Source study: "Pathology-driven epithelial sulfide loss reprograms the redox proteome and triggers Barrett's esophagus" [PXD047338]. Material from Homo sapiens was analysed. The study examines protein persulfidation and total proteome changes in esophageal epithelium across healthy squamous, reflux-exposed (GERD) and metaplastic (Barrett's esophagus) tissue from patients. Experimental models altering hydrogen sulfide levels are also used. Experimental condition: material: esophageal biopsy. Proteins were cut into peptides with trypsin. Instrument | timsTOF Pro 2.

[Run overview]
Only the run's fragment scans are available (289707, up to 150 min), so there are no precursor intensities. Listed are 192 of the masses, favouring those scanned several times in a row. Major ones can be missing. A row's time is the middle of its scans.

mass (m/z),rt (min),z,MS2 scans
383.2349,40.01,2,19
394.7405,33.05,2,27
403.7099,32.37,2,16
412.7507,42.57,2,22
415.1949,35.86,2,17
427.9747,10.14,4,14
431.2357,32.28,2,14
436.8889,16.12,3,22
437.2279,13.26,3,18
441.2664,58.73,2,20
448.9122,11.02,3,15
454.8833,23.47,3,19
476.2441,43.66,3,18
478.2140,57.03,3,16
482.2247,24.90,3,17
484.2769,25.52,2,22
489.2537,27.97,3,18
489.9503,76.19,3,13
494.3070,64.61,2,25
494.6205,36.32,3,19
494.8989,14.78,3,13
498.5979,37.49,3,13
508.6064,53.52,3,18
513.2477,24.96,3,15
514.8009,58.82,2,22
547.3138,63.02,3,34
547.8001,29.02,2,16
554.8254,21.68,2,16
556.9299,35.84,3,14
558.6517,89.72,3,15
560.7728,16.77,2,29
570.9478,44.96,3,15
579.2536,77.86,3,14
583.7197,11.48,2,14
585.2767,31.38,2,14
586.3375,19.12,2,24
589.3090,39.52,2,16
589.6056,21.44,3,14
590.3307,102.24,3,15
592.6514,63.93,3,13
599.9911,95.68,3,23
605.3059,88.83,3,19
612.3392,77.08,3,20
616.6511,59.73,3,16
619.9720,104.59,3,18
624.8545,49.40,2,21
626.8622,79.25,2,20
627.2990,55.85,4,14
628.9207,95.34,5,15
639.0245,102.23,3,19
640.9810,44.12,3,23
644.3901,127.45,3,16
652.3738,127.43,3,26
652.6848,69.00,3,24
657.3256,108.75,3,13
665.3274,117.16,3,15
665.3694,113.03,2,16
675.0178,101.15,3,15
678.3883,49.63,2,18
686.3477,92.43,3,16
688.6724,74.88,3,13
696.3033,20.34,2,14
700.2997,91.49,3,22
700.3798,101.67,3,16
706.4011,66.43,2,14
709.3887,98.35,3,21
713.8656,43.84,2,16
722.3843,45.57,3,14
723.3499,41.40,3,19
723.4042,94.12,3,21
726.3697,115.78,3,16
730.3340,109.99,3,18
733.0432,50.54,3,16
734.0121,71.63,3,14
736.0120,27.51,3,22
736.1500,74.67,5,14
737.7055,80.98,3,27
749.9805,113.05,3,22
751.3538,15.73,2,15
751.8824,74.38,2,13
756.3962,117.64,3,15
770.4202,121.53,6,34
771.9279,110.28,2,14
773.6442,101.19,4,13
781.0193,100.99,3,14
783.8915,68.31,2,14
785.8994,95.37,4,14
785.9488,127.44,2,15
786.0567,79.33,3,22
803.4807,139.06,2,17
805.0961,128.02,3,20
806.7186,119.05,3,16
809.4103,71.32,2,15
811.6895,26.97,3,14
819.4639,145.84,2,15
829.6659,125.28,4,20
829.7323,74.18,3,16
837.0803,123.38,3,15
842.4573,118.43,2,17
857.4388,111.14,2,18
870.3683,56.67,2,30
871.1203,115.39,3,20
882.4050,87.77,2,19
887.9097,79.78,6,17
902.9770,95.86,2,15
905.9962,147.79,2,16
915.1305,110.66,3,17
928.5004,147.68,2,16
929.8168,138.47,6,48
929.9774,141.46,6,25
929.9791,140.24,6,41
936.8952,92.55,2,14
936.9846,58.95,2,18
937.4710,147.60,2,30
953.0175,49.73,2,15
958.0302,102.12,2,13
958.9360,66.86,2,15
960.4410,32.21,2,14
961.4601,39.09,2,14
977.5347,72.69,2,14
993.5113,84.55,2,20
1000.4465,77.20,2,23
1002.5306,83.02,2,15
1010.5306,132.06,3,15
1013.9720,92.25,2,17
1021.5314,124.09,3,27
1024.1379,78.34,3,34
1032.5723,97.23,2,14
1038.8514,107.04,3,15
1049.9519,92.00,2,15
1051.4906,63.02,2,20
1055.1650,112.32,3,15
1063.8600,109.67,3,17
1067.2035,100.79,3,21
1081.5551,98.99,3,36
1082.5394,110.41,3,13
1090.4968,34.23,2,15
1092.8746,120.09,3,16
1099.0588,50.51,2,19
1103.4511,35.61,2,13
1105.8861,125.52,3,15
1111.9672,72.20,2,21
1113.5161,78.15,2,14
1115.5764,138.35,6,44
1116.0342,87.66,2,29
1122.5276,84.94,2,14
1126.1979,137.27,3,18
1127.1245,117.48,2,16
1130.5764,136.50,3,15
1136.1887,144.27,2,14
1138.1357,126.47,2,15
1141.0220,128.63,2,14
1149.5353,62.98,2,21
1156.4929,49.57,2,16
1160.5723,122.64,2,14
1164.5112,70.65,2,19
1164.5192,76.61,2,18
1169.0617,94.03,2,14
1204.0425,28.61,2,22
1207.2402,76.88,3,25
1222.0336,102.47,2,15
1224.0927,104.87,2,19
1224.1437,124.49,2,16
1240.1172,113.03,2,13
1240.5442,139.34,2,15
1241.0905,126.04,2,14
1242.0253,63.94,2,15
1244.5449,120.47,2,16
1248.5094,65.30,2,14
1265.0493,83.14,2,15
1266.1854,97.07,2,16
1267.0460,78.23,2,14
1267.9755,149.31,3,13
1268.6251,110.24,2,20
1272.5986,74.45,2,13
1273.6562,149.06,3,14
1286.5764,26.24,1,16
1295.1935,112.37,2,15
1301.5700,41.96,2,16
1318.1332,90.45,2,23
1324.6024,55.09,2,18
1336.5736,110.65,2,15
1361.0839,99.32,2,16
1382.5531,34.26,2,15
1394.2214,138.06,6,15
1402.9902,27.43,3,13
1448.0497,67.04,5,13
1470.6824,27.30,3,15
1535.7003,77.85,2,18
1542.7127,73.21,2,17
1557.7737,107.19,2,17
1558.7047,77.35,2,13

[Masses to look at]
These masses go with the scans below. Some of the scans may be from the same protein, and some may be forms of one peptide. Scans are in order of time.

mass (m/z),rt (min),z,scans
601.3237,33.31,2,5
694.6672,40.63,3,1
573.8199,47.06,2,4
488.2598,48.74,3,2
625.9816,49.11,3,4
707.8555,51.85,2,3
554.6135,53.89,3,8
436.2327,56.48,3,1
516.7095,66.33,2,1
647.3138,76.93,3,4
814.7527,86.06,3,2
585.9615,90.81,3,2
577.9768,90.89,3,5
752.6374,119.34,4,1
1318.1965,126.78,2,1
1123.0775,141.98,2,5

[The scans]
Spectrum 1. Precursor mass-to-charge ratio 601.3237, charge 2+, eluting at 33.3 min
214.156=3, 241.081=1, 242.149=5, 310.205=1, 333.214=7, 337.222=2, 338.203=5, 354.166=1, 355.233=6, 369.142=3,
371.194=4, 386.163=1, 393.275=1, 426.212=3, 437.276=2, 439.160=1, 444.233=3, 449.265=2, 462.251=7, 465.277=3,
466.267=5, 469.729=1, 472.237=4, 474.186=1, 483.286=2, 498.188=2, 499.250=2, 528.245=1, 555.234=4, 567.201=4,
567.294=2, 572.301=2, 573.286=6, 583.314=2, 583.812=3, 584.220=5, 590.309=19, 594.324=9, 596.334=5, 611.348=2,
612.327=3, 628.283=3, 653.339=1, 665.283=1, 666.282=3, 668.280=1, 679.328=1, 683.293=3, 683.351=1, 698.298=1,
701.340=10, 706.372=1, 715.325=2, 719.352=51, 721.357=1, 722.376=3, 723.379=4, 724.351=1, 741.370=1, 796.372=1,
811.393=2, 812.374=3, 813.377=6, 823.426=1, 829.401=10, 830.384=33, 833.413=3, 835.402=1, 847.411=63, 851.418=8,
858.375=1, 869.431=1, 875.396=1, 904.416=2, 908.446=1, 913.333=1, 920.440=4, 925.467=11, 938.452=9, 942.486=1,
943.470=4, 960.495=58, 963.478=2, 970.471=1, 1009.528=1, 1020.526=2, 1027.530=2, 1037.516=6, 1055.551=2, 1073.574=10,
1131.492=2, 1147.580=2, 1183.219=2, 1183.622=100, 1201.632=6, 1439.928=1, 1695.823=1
Proposed peptide: QLLQEQESVK (very high, 99%)
Explained peaks: 214.16 -> a2, 242.15 -> b2, 333.21 -> y3, 337.22 -> b3-H2O, 338.20 -> b3-NH3, 355.23 -> b3, 386.16 -> internal QEQ, 462.25 -> y4, 465.28 -> b4-H2O, 466.27 -> b4-NH3, 472.24 -> y8-NH3++, 483.29 -> b4, 499.25 -> internal LQEQ, 572.30 -> y5-H2O, 573.29 -> y5-NH3, 590.31 -> y5, 594.32 -> b5-H2O, 612.33 -> b5, 701.34 -> y6-H2O, 719.35 -> y6, 722.38 -> b6-H2O, 829.40 -> y7-H2O, 830.38 -> y7-NH3, 847.41 -> y7, 851.42 -> b7-H2O, 869.43 -> b7, 938.45 -> b8-H2O, 942.49 -> y8-H2O, 943.47 -> y8-NH3, 960.50 -> y8, 1027.53 -> a9, 1037.52 -> b9-H2O, 1055.55 -> b9, 1073.57 -> y9, 1201.63 -> precursor

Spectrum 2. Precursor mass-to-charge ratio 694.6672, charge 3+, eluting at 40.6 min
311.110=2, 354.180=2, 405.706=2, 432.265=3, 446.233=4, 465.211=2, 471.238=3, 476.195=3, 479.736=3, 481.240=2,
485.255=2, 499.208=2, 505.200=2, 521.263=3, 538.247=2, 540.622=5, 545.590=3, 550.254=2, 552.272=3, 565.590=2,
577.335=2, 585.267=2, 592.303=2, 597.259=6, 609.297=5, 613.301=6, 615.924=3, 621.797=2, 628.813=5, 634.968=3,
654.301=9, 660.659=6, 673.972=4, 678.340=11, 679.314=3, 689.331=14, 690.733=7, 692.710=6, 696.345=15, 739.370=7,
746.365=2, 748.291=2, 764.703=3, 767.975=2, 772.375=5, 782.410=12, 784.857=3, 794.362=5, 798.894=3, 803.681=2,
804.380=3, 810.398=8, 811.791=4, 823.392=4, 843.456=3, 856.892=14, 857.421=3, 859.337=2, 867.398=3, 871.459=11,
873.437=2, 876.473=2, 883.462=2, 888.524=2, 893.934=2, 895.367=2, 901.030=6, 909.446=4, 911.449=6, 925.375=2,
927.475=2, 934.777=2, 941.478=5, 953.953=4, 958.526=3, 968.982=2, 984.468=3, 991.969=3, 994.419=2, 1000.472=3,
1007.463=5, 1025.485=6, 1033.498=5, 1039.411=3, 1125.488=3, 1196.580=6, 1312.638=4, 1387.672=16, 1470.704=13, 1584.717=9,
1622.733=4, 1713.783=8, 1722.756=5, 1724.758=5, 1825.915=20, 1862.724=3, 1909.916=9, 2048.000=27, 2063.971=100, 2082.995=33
Proposed peptide: QQIQNDLNQW[+31.9898]KTQYSR (low, 40%); alternatively something else (low, 60%)
Explained peaks: 481.24 -> b4-NH3, 609.30 -> y14+++, 621.80 -> y9++, 678.34 -> y10++, 782.41 -> y6, 823.39 -> b7-NH3, 856.89 -> y13++, 1000.47 -> y7, 1470.70 -> y11, 1584.72 -> y12, 1825.92 -> y14

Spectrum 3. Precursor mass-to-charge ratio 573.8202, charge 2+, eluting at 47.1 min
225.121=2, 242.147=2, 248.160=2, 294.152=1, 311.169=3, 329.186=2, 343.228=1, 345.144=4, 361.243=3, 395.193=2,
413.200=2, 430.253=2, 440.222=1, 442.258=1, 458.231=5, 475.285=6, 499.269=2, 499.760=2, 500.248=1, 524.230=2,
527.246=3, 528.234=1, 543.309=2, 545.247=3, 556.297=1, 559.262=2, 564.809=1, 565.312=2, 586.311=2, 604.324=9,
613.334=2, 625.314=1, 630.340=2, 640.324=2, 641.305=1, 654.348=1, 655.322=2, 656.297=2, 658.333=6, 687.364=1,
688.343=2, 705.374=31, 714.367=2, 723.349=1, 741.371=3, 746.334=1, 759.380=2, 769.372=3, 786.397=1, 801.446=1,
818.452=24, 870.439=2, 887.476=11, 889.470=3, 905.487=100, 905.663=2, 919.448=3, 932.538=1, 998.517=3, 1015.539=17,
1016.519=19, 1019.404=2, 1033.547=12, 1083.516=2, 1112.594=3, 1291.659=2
Proposed peptide: LQSLTENLTK (very high, 99%)
Explained peaks: 225.12 -> b2-NH3, 242.15 -> b2, 248.16 -> y2, 294.15 -> y5-NH3++, 311.17 -> b3-H2O, 329.19 -> b3, 343.23 -> y3-H2O, 361.24 -> y3, 442.26 -> b4, 475.29 -> y4, 543.31 -> b5, 564.81 -> precursor-H2O++, 565.31 -> precursor-NH3++, 586.31 -> y5-H2O, 604.32 -> y5, 654.35 -> b6-H2O, 655.32 -> b6-NH3, 687.36 -> y6-H2O, 688.34 -> y6-NH3, 705.37 -> y6, 769.37 -> b7-NH3, 786.40 -> b7, 801.45 -> y7-NH3, 818.45 -> y7, 887.48 -> y8-H2O, 905.49 -> y8, 1015.54 -> y9-H2O, 1016.52 -> y9-NH3, 1033.55 -> y9

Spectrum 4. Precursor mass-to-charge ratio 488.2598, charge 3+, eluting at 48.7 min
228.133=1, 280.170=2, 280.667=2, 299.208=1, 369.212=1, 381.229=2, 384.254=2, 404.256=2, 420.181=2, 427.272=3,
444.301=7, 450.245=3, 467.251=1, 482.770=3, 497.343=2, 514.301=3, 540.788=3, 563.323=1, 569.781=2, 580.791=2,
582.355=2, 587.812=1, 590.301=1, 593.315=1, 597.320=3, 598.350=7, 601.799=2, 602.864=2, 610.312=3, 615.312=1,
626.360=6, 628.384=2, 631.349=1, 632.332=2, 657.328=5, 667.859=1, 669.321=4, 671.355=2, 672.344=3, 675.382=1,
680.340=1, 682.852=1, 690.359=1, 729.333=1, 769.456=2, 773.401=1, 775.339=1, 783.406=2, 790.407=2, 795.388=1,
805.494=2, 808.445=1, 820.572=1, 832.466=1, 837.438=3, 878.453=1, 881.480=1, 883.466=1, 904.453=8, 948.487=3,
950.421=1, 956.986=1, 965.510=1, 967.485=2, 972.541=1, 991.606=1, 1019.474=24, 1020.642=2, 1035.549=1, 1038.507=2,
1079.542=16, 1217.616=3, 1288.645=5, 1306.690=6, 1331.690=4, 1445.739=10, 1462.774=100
Proposed peptide: NLRLEYDDLRR (very high, 99%)
Explained peaks: 228.13 -> b2, 280.17 -> y4++, 427.27 -> y3-NH3, 444.30 -> y3, 450.25 -> y10+++, 626.36 -> b5, 657.33 -> y5-NH3, 904.45 -> b7, 1019.47 -> b8, 1079.54 -> y8, 1288.65 -> b10, 1331.69 -> y10-NH3, 1462.77 -> precursor

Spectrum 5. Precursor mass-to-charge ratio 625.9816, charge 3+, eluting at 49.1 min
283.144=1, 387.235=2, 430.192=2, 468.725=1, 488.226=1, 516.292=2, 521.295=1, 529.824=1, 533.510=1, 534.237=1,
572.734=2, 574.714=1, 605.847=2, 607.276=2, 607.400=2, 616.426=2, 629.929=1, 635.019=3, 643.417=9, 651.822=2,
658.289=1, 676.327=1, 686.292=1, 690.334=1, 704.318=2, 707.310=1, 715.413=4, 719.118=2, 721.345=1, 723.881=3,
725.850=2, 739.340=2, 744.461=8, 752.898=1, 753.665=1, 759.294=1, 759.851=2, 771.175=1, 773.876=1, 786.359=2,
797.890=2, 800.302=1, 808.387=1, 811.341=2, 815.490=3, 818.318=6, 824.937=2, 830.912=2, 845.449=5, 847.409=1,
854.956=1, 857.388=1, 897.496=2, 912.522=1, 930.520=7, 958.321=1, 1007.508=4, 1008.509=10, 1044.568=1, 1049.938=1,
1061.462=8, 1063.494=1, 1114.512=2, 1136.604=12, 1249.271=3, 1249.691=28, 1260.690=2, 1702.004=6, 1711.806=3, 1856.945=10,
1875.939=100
Proposed peptide: GRSEADSDKN[+0.9840]ATILELR (high, 90%)
Explained peaks: 521.30 -> y9-NH3++, 529.82 -> y9++, 643.42 -> y5, 721.35 -> b14-H2O++, 723.88 -> y13++, 744.46 -> y6, 786.36 -> b15-NH3++, 800.30 -> b8-H2O, 815.49 -> y7, 818.32 -> b8, 912.52 -> y8-H2O, 930.52 -> y8, 1061.46 -> b10, 1260.69 -> y11, 1875.94 -> precursor

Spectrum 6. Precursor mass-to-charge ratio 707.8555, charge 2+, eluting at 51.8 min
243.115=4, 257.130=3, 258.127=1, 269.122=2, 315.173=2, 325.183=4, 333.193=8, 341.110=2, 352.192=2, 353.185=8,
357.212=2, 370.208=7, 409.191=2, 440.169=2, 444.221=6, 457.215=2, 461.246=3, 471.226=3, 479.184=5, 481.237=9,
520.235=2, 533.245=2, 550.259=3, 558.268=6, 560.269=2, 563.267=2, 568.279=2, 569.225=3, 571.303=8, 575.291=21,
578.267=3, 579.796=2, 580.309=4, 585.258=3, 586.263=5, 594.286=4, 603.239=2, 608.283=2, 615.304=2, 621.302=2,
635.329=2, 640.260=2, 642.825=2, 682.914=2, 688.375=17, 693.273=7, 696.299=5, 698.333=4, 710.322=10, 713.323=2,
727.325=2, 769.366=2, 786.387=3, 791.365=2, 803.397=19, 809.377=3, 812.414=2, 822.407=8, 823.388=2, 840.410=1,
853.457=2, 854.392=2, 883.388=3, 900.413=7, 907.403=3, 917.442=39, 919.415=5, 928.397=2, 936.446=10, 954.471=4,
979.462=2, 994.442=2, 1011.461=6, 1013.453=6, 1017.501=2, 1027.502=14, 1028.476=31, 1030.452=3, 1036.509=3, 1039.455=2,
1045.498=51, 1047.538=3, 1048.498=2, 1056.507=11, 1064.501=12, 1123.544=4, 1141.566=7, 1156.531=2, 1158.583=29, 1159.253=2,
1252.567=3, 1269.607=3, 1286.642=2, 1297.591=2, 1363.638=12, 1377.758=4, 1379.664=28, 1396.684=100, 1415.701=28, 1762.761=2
Proposed peptide: QQIQNDLNQWK (very high, 99%)
Explained peaks: 333.19 -> y2, 352.19 -> b3-H2O, 353.19 -> b3-NH3, 370.21 -> b3, 444.22 -> y3-NH3, 461.25 -> y3, 481.24 -> b4-NH3, 558.27 -> y4-NH3, 575.29 -> y4, 579.80 -> y9++, 594.29 -> b5-H2O, 688.38 -> y5, 727.33 -> b6, 786.39 -> y6-NH3, 803.40 -> y6, 822.41 -> b7-H2O, 823.39 -> b7-NH3, 840.41 -> b7, 900.41 -> y7-NH3, 917.44 -> y7, 936.45 -> b8-H2O, 954.47 -> b8, 1027.50 -> y8-H2O, 1028.48 -> y8-NH3, 1045.50 -> y8, 1064.50 -> b9-H2O, 1141.57 -> y9-NH3, 1158.58 -> y9, 1269.61 -> y10-NH3, 1286.64 -> y10

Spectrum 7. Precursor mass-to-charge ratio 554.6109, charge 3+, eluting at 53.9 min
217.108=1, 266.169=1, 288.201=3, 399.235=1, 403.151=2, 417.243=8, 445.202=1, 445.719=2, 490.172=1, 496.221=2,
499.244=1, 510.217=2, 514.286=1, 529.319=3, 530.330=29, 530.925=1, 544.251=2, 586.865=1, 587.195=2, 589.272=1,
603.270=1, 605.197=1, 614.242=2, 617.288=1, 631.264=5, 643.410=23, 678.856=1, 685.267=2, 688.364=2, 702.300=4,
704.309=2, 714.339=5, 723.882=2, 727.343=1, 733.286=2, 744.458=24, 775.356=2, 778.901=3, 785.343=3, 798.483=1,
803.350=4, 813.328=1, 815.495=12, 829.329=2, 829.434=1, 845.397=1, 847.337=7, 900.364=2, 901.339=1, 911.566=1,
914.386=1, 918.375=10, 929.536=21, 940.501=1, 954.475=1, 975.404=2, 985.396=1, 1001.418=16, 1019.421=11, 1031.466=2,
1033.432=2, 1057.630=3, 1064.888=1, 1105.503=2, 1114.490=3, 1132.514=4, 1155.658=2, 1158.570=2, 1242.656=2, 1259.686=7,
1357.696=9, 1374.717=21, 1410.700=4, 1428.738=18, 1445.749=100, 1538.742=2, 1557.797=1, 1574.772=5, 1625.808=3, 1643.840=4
Against scan 5, the neutral mass is about 214.11 Da lighter. The peaks in common include that scan's y5, y6 and y7. Moved by the same mass: that scan's b10 to 847.34 (b8 here).
Proposed peptide: SEADSDKNATILELR (very high, 99%)
Explained peaks: 288.20 -> y2, 399.24 -> y3-H2O, 417.24 -> y3, 445.20 -> internal SDKN, 490.17 -> b5, 510.22 -> b10++, 529.32 -> y9++, 530.33 -> y4, 587.20 -> b6-H2O, 605.20 -> b6, 643.41 -> y5, 678.86 -> y12-H2O++, 744.46 -> y6, 778.90 -> y14-H2O++, 815.50 -> y7, 829.33 -> b8-H2O, 847.34 -> b8, 900.36 -> b9-H2O, 901.34 -> b9-NH3, 918.38 -> b9, 929.54 -> y8, 1001.42 -> b10-H2O, 1019.42 -> b10, 1057.63 -> y9, 1114.49 -> b11-H2O, 1132.51 -> b11, 1242.66 -> y11-NH3, 1259.69 -> y11, 1357.70 -> y12-NH3, 1374.72 -> y12, 1428.74 -> y13-NH3, 1445.75 -> y13

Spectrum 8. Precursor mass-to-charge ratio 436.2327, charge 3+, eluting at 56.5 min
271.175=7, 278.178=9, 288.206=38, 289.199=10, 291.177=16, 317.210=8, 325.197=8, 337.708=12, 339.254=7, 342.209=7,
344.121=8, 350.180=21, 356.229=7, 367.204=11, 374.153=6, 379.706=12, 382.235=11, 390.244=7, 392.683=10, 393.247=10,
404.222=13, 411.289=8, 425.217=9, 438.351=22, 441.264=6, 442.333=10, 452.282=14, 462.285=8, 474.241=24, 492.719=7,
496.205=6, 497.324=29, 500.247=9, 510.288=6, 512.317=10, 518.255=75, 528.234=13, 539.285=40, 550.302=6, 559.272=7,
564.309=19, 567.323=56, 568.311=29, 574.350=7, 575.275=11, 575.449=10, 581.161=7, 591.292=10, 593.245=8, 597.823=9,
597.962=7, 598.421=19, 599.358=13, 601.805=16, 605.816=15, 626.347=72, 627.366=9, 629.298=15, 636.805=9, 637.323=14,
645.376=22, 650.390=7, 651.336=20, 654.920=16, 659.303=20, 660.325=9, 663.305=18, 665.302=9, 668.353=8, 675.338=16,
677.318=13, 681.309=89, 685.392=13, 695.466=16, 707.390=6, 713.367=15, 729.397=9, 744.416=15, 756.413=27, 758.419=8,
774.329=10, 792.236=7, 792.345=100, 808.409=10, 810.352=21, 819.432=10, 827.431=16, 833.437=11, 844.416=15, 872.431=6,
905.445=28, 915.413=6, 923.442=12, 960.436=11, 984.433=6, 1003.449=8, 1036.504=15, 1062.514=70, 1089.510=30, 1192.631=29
Proposed peptide: NLRLEYDDLR (high, 90%)
Explained peaks: 271.18 -> y2-NH3, 288.21 -> y2, 367.20 -> b3-NH3, 497.32 -> b4, 500.25 -> y4-H2O, 512.32 -> internal LRLE, 518.26 -> y4, 663.31 -> y5-H2O, 681.31 -> y5, 792.35 -> y6-H2O, 810.35 -> y6, 905.45 -> y7-H2O, 923.44 -> y7, 1062.51 -> y8-NH3, 1192.63 -> y9

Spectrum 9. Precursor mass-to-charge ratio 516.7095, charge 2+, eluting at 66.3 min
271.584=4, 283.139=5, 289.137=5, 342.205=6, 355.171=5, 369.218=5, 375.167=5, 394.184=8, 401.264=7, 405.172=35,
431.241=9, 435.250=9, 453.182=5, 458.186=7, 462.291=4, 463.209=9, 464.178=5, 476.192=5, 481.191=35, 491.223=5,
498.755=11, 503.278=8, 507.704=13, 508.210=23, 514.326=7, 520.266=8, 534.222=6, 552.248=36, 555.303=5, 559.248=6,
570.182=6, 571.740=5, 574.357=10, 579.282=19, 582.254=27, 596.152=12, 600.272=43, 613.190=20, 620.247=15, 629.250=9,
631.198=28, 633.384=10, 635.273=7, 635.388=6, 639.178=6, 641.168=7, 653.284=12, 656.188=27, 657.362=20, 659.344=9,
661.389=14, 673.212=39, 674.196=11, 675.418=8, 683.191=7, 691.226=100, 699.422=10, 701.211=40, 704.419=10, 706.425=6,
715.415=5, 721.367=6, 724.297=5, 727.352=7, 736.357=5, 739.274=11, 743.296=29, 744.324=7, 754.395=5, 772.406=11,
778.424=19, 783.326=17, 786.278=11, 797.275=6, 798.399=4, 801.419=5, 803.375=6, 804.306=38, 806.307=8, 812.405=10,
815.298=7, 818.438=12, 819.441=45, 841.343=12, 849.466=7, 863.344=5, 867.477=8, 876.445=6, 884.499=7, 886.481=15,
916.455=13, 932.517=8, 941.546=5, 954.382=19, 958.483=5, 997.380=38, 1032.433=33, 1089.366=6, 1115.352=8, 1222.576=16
Proposed peptide: DLIDFDDR with an aluminium ion in place of three protons (+23.958 Da); the site is not settled (high, 90%)
Explained peaks: 342.21 -> b3, 405.17 -> y3, 481.19 -> b4, 507.70 -> precursor-H2O++, 508.21 -> precursor-NH3++, 534.22 -> y4-H2O, 552.25 -> y4, 673.21 -> y5-H2O, 674.20 -> y5-NH3, 691.23 -> y5, 743.30 -> b6, 804.31 -> y6, 1032.43 -> precursor

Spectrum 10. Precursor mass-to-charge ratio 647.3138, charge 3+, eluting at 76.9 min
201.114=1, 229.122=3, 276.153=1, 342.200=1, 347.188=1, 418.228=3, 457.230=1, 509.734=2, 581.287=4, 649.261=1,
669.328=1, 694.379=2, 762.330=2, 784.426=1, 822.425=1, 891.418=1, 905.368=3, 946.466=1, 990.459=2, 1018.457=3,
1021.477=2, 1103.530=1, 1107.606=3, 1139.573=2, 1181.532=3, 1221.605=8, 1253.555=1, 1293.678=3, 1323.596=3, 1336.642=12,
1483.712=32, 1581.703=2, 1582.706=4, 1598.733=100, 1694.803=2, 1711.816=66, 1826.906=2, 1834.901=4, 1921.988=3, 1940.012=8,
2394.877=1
Against scan 9, this peptide measures about 907.52 Da heavier. Recurring here: that scan's b3. Shifted by that mass: scan 9's y5 to 1598.73 (y13 here), y6 to 1711.82 (y14 here).
Proposed peptide: DLIDFDDRQQIYAAEK (very high, 99%)
Explained peaks: 229.12 -> b2, 276.15 -> y2, 342.20 -> b3, 347.19 -> y3, 418.23 -> y4, 457.23 -> b4, 581.29 -> y5, 694.38 -> y6, 822.43 -> y7, 990.46 -> b8, 1221.61 -> y10, 1336.64 -> y11, 1483.71 -> y12, 1581.70 -> y13-NH3, 1598.73 -> y13, 1694.80 -> y14-NH3, 1711.82 -> y14

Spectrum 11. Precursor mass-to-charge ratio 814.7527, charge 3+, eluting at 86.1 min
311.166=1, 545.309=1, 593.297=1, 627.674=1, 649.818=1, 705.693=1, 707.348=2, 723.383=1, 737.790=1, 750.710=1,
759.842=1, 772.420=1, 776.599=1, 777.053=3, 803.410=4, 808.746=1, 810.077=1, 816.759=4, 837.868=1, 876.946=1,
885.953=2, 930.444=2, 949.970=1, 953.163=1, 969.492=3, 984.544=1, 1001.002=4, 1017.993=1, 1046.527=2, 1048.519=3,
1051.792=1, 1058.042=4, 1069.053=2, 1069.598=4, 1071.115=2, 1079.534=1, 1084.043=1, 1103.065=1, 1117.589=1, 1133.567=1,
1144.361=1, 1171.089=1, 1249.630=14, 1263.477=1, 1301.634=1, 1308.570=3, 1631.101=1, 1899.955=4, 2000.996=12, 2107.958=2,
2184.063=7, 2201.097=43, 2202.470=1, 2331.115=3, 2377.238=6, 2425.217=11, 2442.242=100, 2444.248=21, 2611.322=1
Against scan 3, the neutral mass is about 1295.61 Da heavier. Shifted by that mass: that scan's y5 to 1899.96 (y15 here), y6 to 2001.00 (y16 here), y8 to 2201.10 (y18 here).
Proposed peptide: LQSLTENLTKEHLM[+15.9949]LEEELR (high, 90%)
Explained peaks: 311.17 -> b3-H2O, 593.30 -> y9++, 808.75 -> precursor-H2O+++, 876.95 -> y14-H2O++, 885.95 -> y14++, 1001.00 -> y16++, 1048.52 -> y8, 1899.96 -> y15, 2001.00 -> y16, 2184.06 -> y18-NH3, 2201.10 -> y18, 2442.24 -> precursor

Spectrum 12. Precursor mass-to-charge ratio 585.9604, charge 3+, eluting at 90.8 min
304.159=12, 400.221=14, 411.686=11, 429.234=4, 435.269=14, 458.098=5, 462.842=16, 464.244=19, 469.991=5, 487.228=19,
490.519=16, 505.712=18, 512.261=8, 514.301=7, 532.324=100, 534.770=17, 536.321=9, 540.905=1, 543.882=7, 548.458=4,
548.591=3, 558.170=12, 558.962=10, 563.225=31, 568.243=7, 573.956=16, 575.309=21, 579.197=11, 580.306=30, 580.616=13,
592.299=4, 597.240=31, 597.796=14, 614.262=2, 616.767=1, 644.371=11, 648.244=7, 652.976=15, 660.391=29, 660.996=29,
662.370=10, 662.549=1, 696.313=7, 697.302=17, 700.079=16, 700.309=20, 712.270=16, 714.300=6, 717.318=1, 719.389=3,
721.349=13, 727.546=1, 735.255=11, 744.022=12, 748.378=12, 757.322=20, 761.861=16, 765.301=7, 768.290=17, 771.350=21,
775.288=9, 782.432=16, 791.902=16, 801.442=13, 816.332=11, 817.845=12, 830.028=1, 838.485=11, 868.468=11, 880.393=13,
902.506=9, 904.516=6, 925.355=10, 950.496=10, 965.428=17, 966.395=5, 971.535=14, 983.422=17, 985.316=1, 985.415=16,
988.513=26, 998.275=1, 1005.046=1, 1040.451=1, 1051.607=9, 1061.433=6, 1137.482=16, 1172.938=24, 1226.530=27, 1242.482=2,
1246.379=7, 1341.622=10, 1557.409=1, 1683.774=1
Proposed peptide: KSVEEVASEIQPFLR, carrying an aluminium ion in place of three protons (+23.958 Da) at an undetermined site (high, 90%)
Explained peaks: 435.27 -> y3, 532.32 -> y4, 597.24 -> b5, 660.39 -> y5, 696.31 -> b6, 721.35 -> y12++, 902.51 -> y7, 965.43 -> b9-H2O, 966.40 -> b9-NH3, 971.54 -> y8-H2O, 983.42 -> b9

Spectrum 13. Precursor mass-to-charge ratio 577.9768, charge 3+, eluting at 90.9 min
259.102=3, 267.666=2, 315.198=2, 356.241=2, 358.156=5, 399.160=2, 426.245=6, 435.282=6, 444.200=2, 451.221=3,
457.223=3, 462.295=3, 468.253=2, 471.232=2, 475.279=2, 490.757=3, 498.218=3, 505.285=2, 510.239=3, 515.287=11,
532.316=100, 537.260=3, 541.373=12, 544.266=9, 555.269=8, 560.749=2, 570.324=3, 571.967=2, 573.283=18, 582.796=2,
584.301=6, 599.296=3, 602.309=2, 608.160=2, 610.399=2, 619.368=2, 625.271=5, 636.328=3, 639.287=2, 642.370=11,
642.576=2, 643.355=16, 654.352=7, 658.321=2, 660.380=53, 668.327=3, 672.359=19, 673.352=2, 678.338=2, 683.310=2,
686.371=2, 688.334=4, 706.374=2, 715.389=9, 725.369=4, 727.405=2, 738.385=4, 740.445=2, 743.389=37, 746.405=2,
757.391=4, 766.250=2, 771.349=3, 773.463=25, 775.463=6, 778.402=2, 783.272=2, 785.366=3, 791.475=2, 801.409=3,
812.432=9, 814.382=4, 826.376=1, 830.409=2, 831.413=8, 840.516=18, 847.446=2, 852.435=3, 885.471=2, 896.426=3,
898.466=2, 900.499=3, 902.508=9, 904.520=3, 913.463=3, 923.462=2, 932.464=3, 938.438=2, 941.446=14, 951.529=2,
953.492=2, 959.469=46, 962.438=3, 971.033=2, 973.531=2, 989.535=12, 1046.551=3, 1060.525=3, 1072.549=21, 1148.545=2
Relative to scan 12, the neutral mass is about 23.95 Da lighter. The peaks in common include scan 12's y4, y5 and y7. Moved by the same mass: scan 12's b5 to 573.28, b6 to 672.36, b9 to 959.47.
Proposed peptide: KSVEEVASEIQPFLR (very high, 99%)
Explained peaks: 315.20 -> b3, 358.16 -> internal VEE, 471.23 -> b9-H2O++, 515.29 -> y4-NH3, 532.32 -> y4, 555.27 -> b5-H2O, 571.97 -> precursor-H2O+++, 573.28 -> b5, 636.33 -> y11-NH3++, 643.36 -> y5-NH3, 654.35 -> b6-H2O, 660.38 -> y5, 672.36 -> b6, 725.37 -> b7-H2O, 743.39 -> b7, 773.46 -> y6, 830.41 -> b8, 885.47 -> y7-NH3, 902.51 -> y7, 941.45 -> b9-H2O, 959.47 -> b9, 989.54 -> y8, 1072.55 -> b10

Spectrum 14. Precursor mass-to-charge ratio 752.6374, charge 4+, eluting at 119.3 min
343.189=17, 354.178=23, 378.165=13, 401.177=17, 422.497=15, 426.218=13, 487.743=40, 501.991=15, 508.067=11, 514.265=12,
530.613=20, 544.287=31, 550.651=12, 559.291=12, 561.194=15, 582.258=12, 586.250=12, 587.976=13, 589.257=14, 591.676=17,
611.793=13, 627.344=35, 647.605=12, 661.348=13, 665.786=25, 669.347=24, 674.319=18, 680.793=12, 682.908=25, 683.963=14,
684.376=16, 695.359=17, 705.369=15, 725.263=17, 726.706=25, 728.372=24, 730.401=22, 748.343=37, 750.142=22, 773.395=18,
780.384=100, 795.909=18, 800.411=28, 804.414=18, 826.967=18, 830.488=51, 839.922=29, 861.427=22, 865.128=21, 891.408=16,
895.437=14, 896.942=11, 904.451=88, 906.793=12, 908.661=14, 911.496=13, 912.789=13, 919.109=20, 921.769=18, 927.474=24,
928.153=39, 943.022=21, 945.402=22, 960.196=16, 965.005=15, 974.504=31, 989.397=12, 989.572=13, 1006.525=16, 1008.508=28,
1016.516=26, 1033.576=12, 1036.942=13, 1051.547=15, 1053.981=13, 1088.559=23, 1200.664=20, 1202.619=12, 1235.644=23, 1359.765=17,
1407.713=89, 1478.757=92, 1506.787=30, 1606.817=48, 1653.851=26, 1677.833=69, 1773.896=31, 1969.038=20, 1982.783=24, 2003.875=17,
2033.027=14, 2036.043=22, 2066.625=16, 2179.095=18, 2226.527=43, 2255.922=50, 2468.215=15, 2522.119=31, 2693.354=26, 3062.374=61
Proposed peptide: LISPESTVM[+15.9949]LLEAQ[+0.9840]AATGGIIDPHRNEK (high, 85%); alternatively something else (very low, 15%)
Explained peaks: 627.34 -> b6, 695.36 -> y13-H2O++, 728.37 -> b7, 795.91 -> y15-NH3++, 804.41 -> y15++, 839.92 -> y16++, 895.44 -> y7, 904.45 -> y17++, 974.50 -> b9, 1008.51 -> y8, 1200.66 -> b11, 1235.64 -> y11, 1407.71 -> y13, 1478.76 -> y14, 1653.85 -> b16-H2O, 2468.22 -> y23

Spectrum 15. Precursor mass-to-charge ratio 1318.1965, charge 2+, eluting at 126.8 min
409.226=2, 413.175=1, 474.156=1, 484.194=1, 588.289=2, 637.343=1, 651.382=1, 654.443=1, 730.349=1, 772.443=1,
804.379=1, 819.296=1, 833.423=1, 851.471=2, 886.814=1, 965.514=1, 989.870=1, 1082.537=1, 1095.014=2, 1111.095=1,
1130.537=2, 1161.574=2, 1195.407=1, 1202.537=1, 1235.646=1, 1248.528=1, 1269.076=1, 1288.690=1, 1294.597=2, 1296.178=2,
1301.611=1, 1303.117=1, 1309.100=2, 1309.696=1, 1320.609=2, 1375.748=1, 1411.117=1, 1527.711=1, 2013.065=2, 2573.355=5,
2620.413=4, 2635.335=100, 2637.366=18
Proposed peptide: LISPESTVM[+15.9949]LLEAQAATGGIIDPHR (low, 60%); alternatively something else (low, 40%)
Explained peaks: 409.23 -> y3, 637.34 -> y5, 965.51 -> y9, 1161.57 -> y22++, 1235.65 -> y12, 1288.69 -> y13-H2O, 1309.70 -> precursor-NH3++

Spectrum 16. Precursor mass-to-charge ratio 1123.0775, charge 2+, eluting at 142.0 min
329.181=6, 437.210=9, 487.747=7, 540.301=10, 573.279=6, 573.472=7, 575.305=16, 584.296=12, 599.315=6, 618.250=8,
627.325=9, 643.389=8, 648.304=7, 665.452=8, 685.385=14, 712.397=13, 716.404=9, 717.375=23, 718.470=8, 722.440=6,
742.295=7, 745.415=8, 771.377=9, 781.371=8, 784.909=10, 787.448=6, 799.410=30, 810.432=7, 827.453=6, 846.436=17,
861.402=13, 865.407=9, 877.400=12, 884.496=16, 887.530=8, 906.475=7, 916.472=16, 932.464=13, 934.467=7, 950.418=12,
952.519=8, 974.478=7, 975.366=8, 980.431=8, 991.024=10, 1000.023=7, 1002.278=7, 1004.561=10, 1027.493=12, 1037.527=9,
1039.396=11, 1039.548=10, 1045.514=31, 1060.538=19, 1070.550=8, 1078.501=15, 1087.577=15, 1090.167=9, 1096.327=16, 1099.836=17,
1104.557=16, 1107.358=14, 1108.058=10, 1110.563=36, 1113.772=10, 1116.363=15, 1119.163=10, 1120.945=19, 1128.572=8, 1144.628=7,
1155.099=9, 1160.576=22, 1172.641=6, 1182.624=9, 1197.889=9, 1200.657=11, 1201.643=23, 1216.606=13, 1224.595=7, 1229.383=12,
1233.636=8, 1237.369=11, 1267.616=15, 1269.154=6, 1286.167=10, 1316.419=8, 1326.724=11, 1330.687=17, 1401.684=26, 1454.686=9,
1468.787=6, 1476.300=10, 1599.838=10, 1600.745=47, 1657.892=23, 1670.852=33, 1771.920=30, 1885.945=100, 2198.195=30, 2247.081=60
Proposed peptide: LISPESTVM[+15.9949]LLEAQAATGGIID (very high, 99%)
Explained peaks: 329.18 -> internal TGGI, 540.30 -> b5, 575.31 -> y6, 627.33 -> b6, 717.38 -> y8, 827.45 -> b8, 916.47 -> y10, 974.48 -> b9, 1027.49 -> y11-H2O, 1045.51 -> y11, 1087.58 -> b10, 1182.62 -> b11-H2O, 1200.66 -> b11, 1401.68 -> y14-NH3, 1599.84 -> b15, 1670.85 -> b16, 1771.92 -> b17, 1885.95 -> b19

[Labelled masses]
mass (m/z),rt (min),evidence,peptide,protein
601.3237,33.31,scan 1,QLLQEQESVK,DSP
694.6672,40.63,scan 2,QQIQNDLNQW[+31.9898]KTQYSR (only a guess),"DSP, if the peptide is right"
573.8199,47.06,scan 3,LQSLTENLTK,DSP
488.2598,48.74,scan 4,NLRLEYDDLRR,DSP
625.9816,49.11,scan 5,GRSEADSDKN[+0.9840]ATILELR,DSP
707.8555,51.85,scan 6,QQIQNDLNQWK,DSP
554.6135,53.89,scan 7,SEADSDKNATILELR,DSP
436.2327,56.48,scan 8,NLRLEYDDLR,DSP
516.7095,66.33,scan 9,DLIDFDDR with an aluminium ion in place of three protons (+23.958 Da) (unlocalised),DSP
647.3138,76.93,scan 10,DLIDFDDRQQIYAAEK,DSP
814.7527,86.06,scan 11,LQSLTENLTKEHLM[+15.9949]LEEELR,DSP
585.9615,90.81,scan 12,"KSVEEVASEIQPFLR plus an aluminium ion in place of three protons (+23.958 Da), site not determined",DSP
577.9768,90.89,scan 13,KSVEEVASEIQPFLR,DSP
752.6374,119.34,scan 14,LISPESTVM[+15.9949]LLEAQ[+0.9840]AATGGIIDPHRNEK,DSP
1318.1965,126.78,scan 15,LISPESTVM[+15.9949]LLEAQAATGGIIDPHR (uncertain),"DSP, if the peptide is right"
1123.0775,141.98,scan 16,LISPESTVM[+15.9949]LLEAQAATGGIID,DSP

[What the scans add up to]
- Scans 1, 3, 4, 5, 6, 7, 8, 9, 10, 11, 12, 13, 14 and 16: 13 peptides of Desmoplakin (DSP, P15924). These scans cover residues 1667-1676, 1706-1753, 1858-1868, 1999-2013, 2039-2066 and 2076-2091 of its 2871 residues. Scans 2 and 15 may belong here too.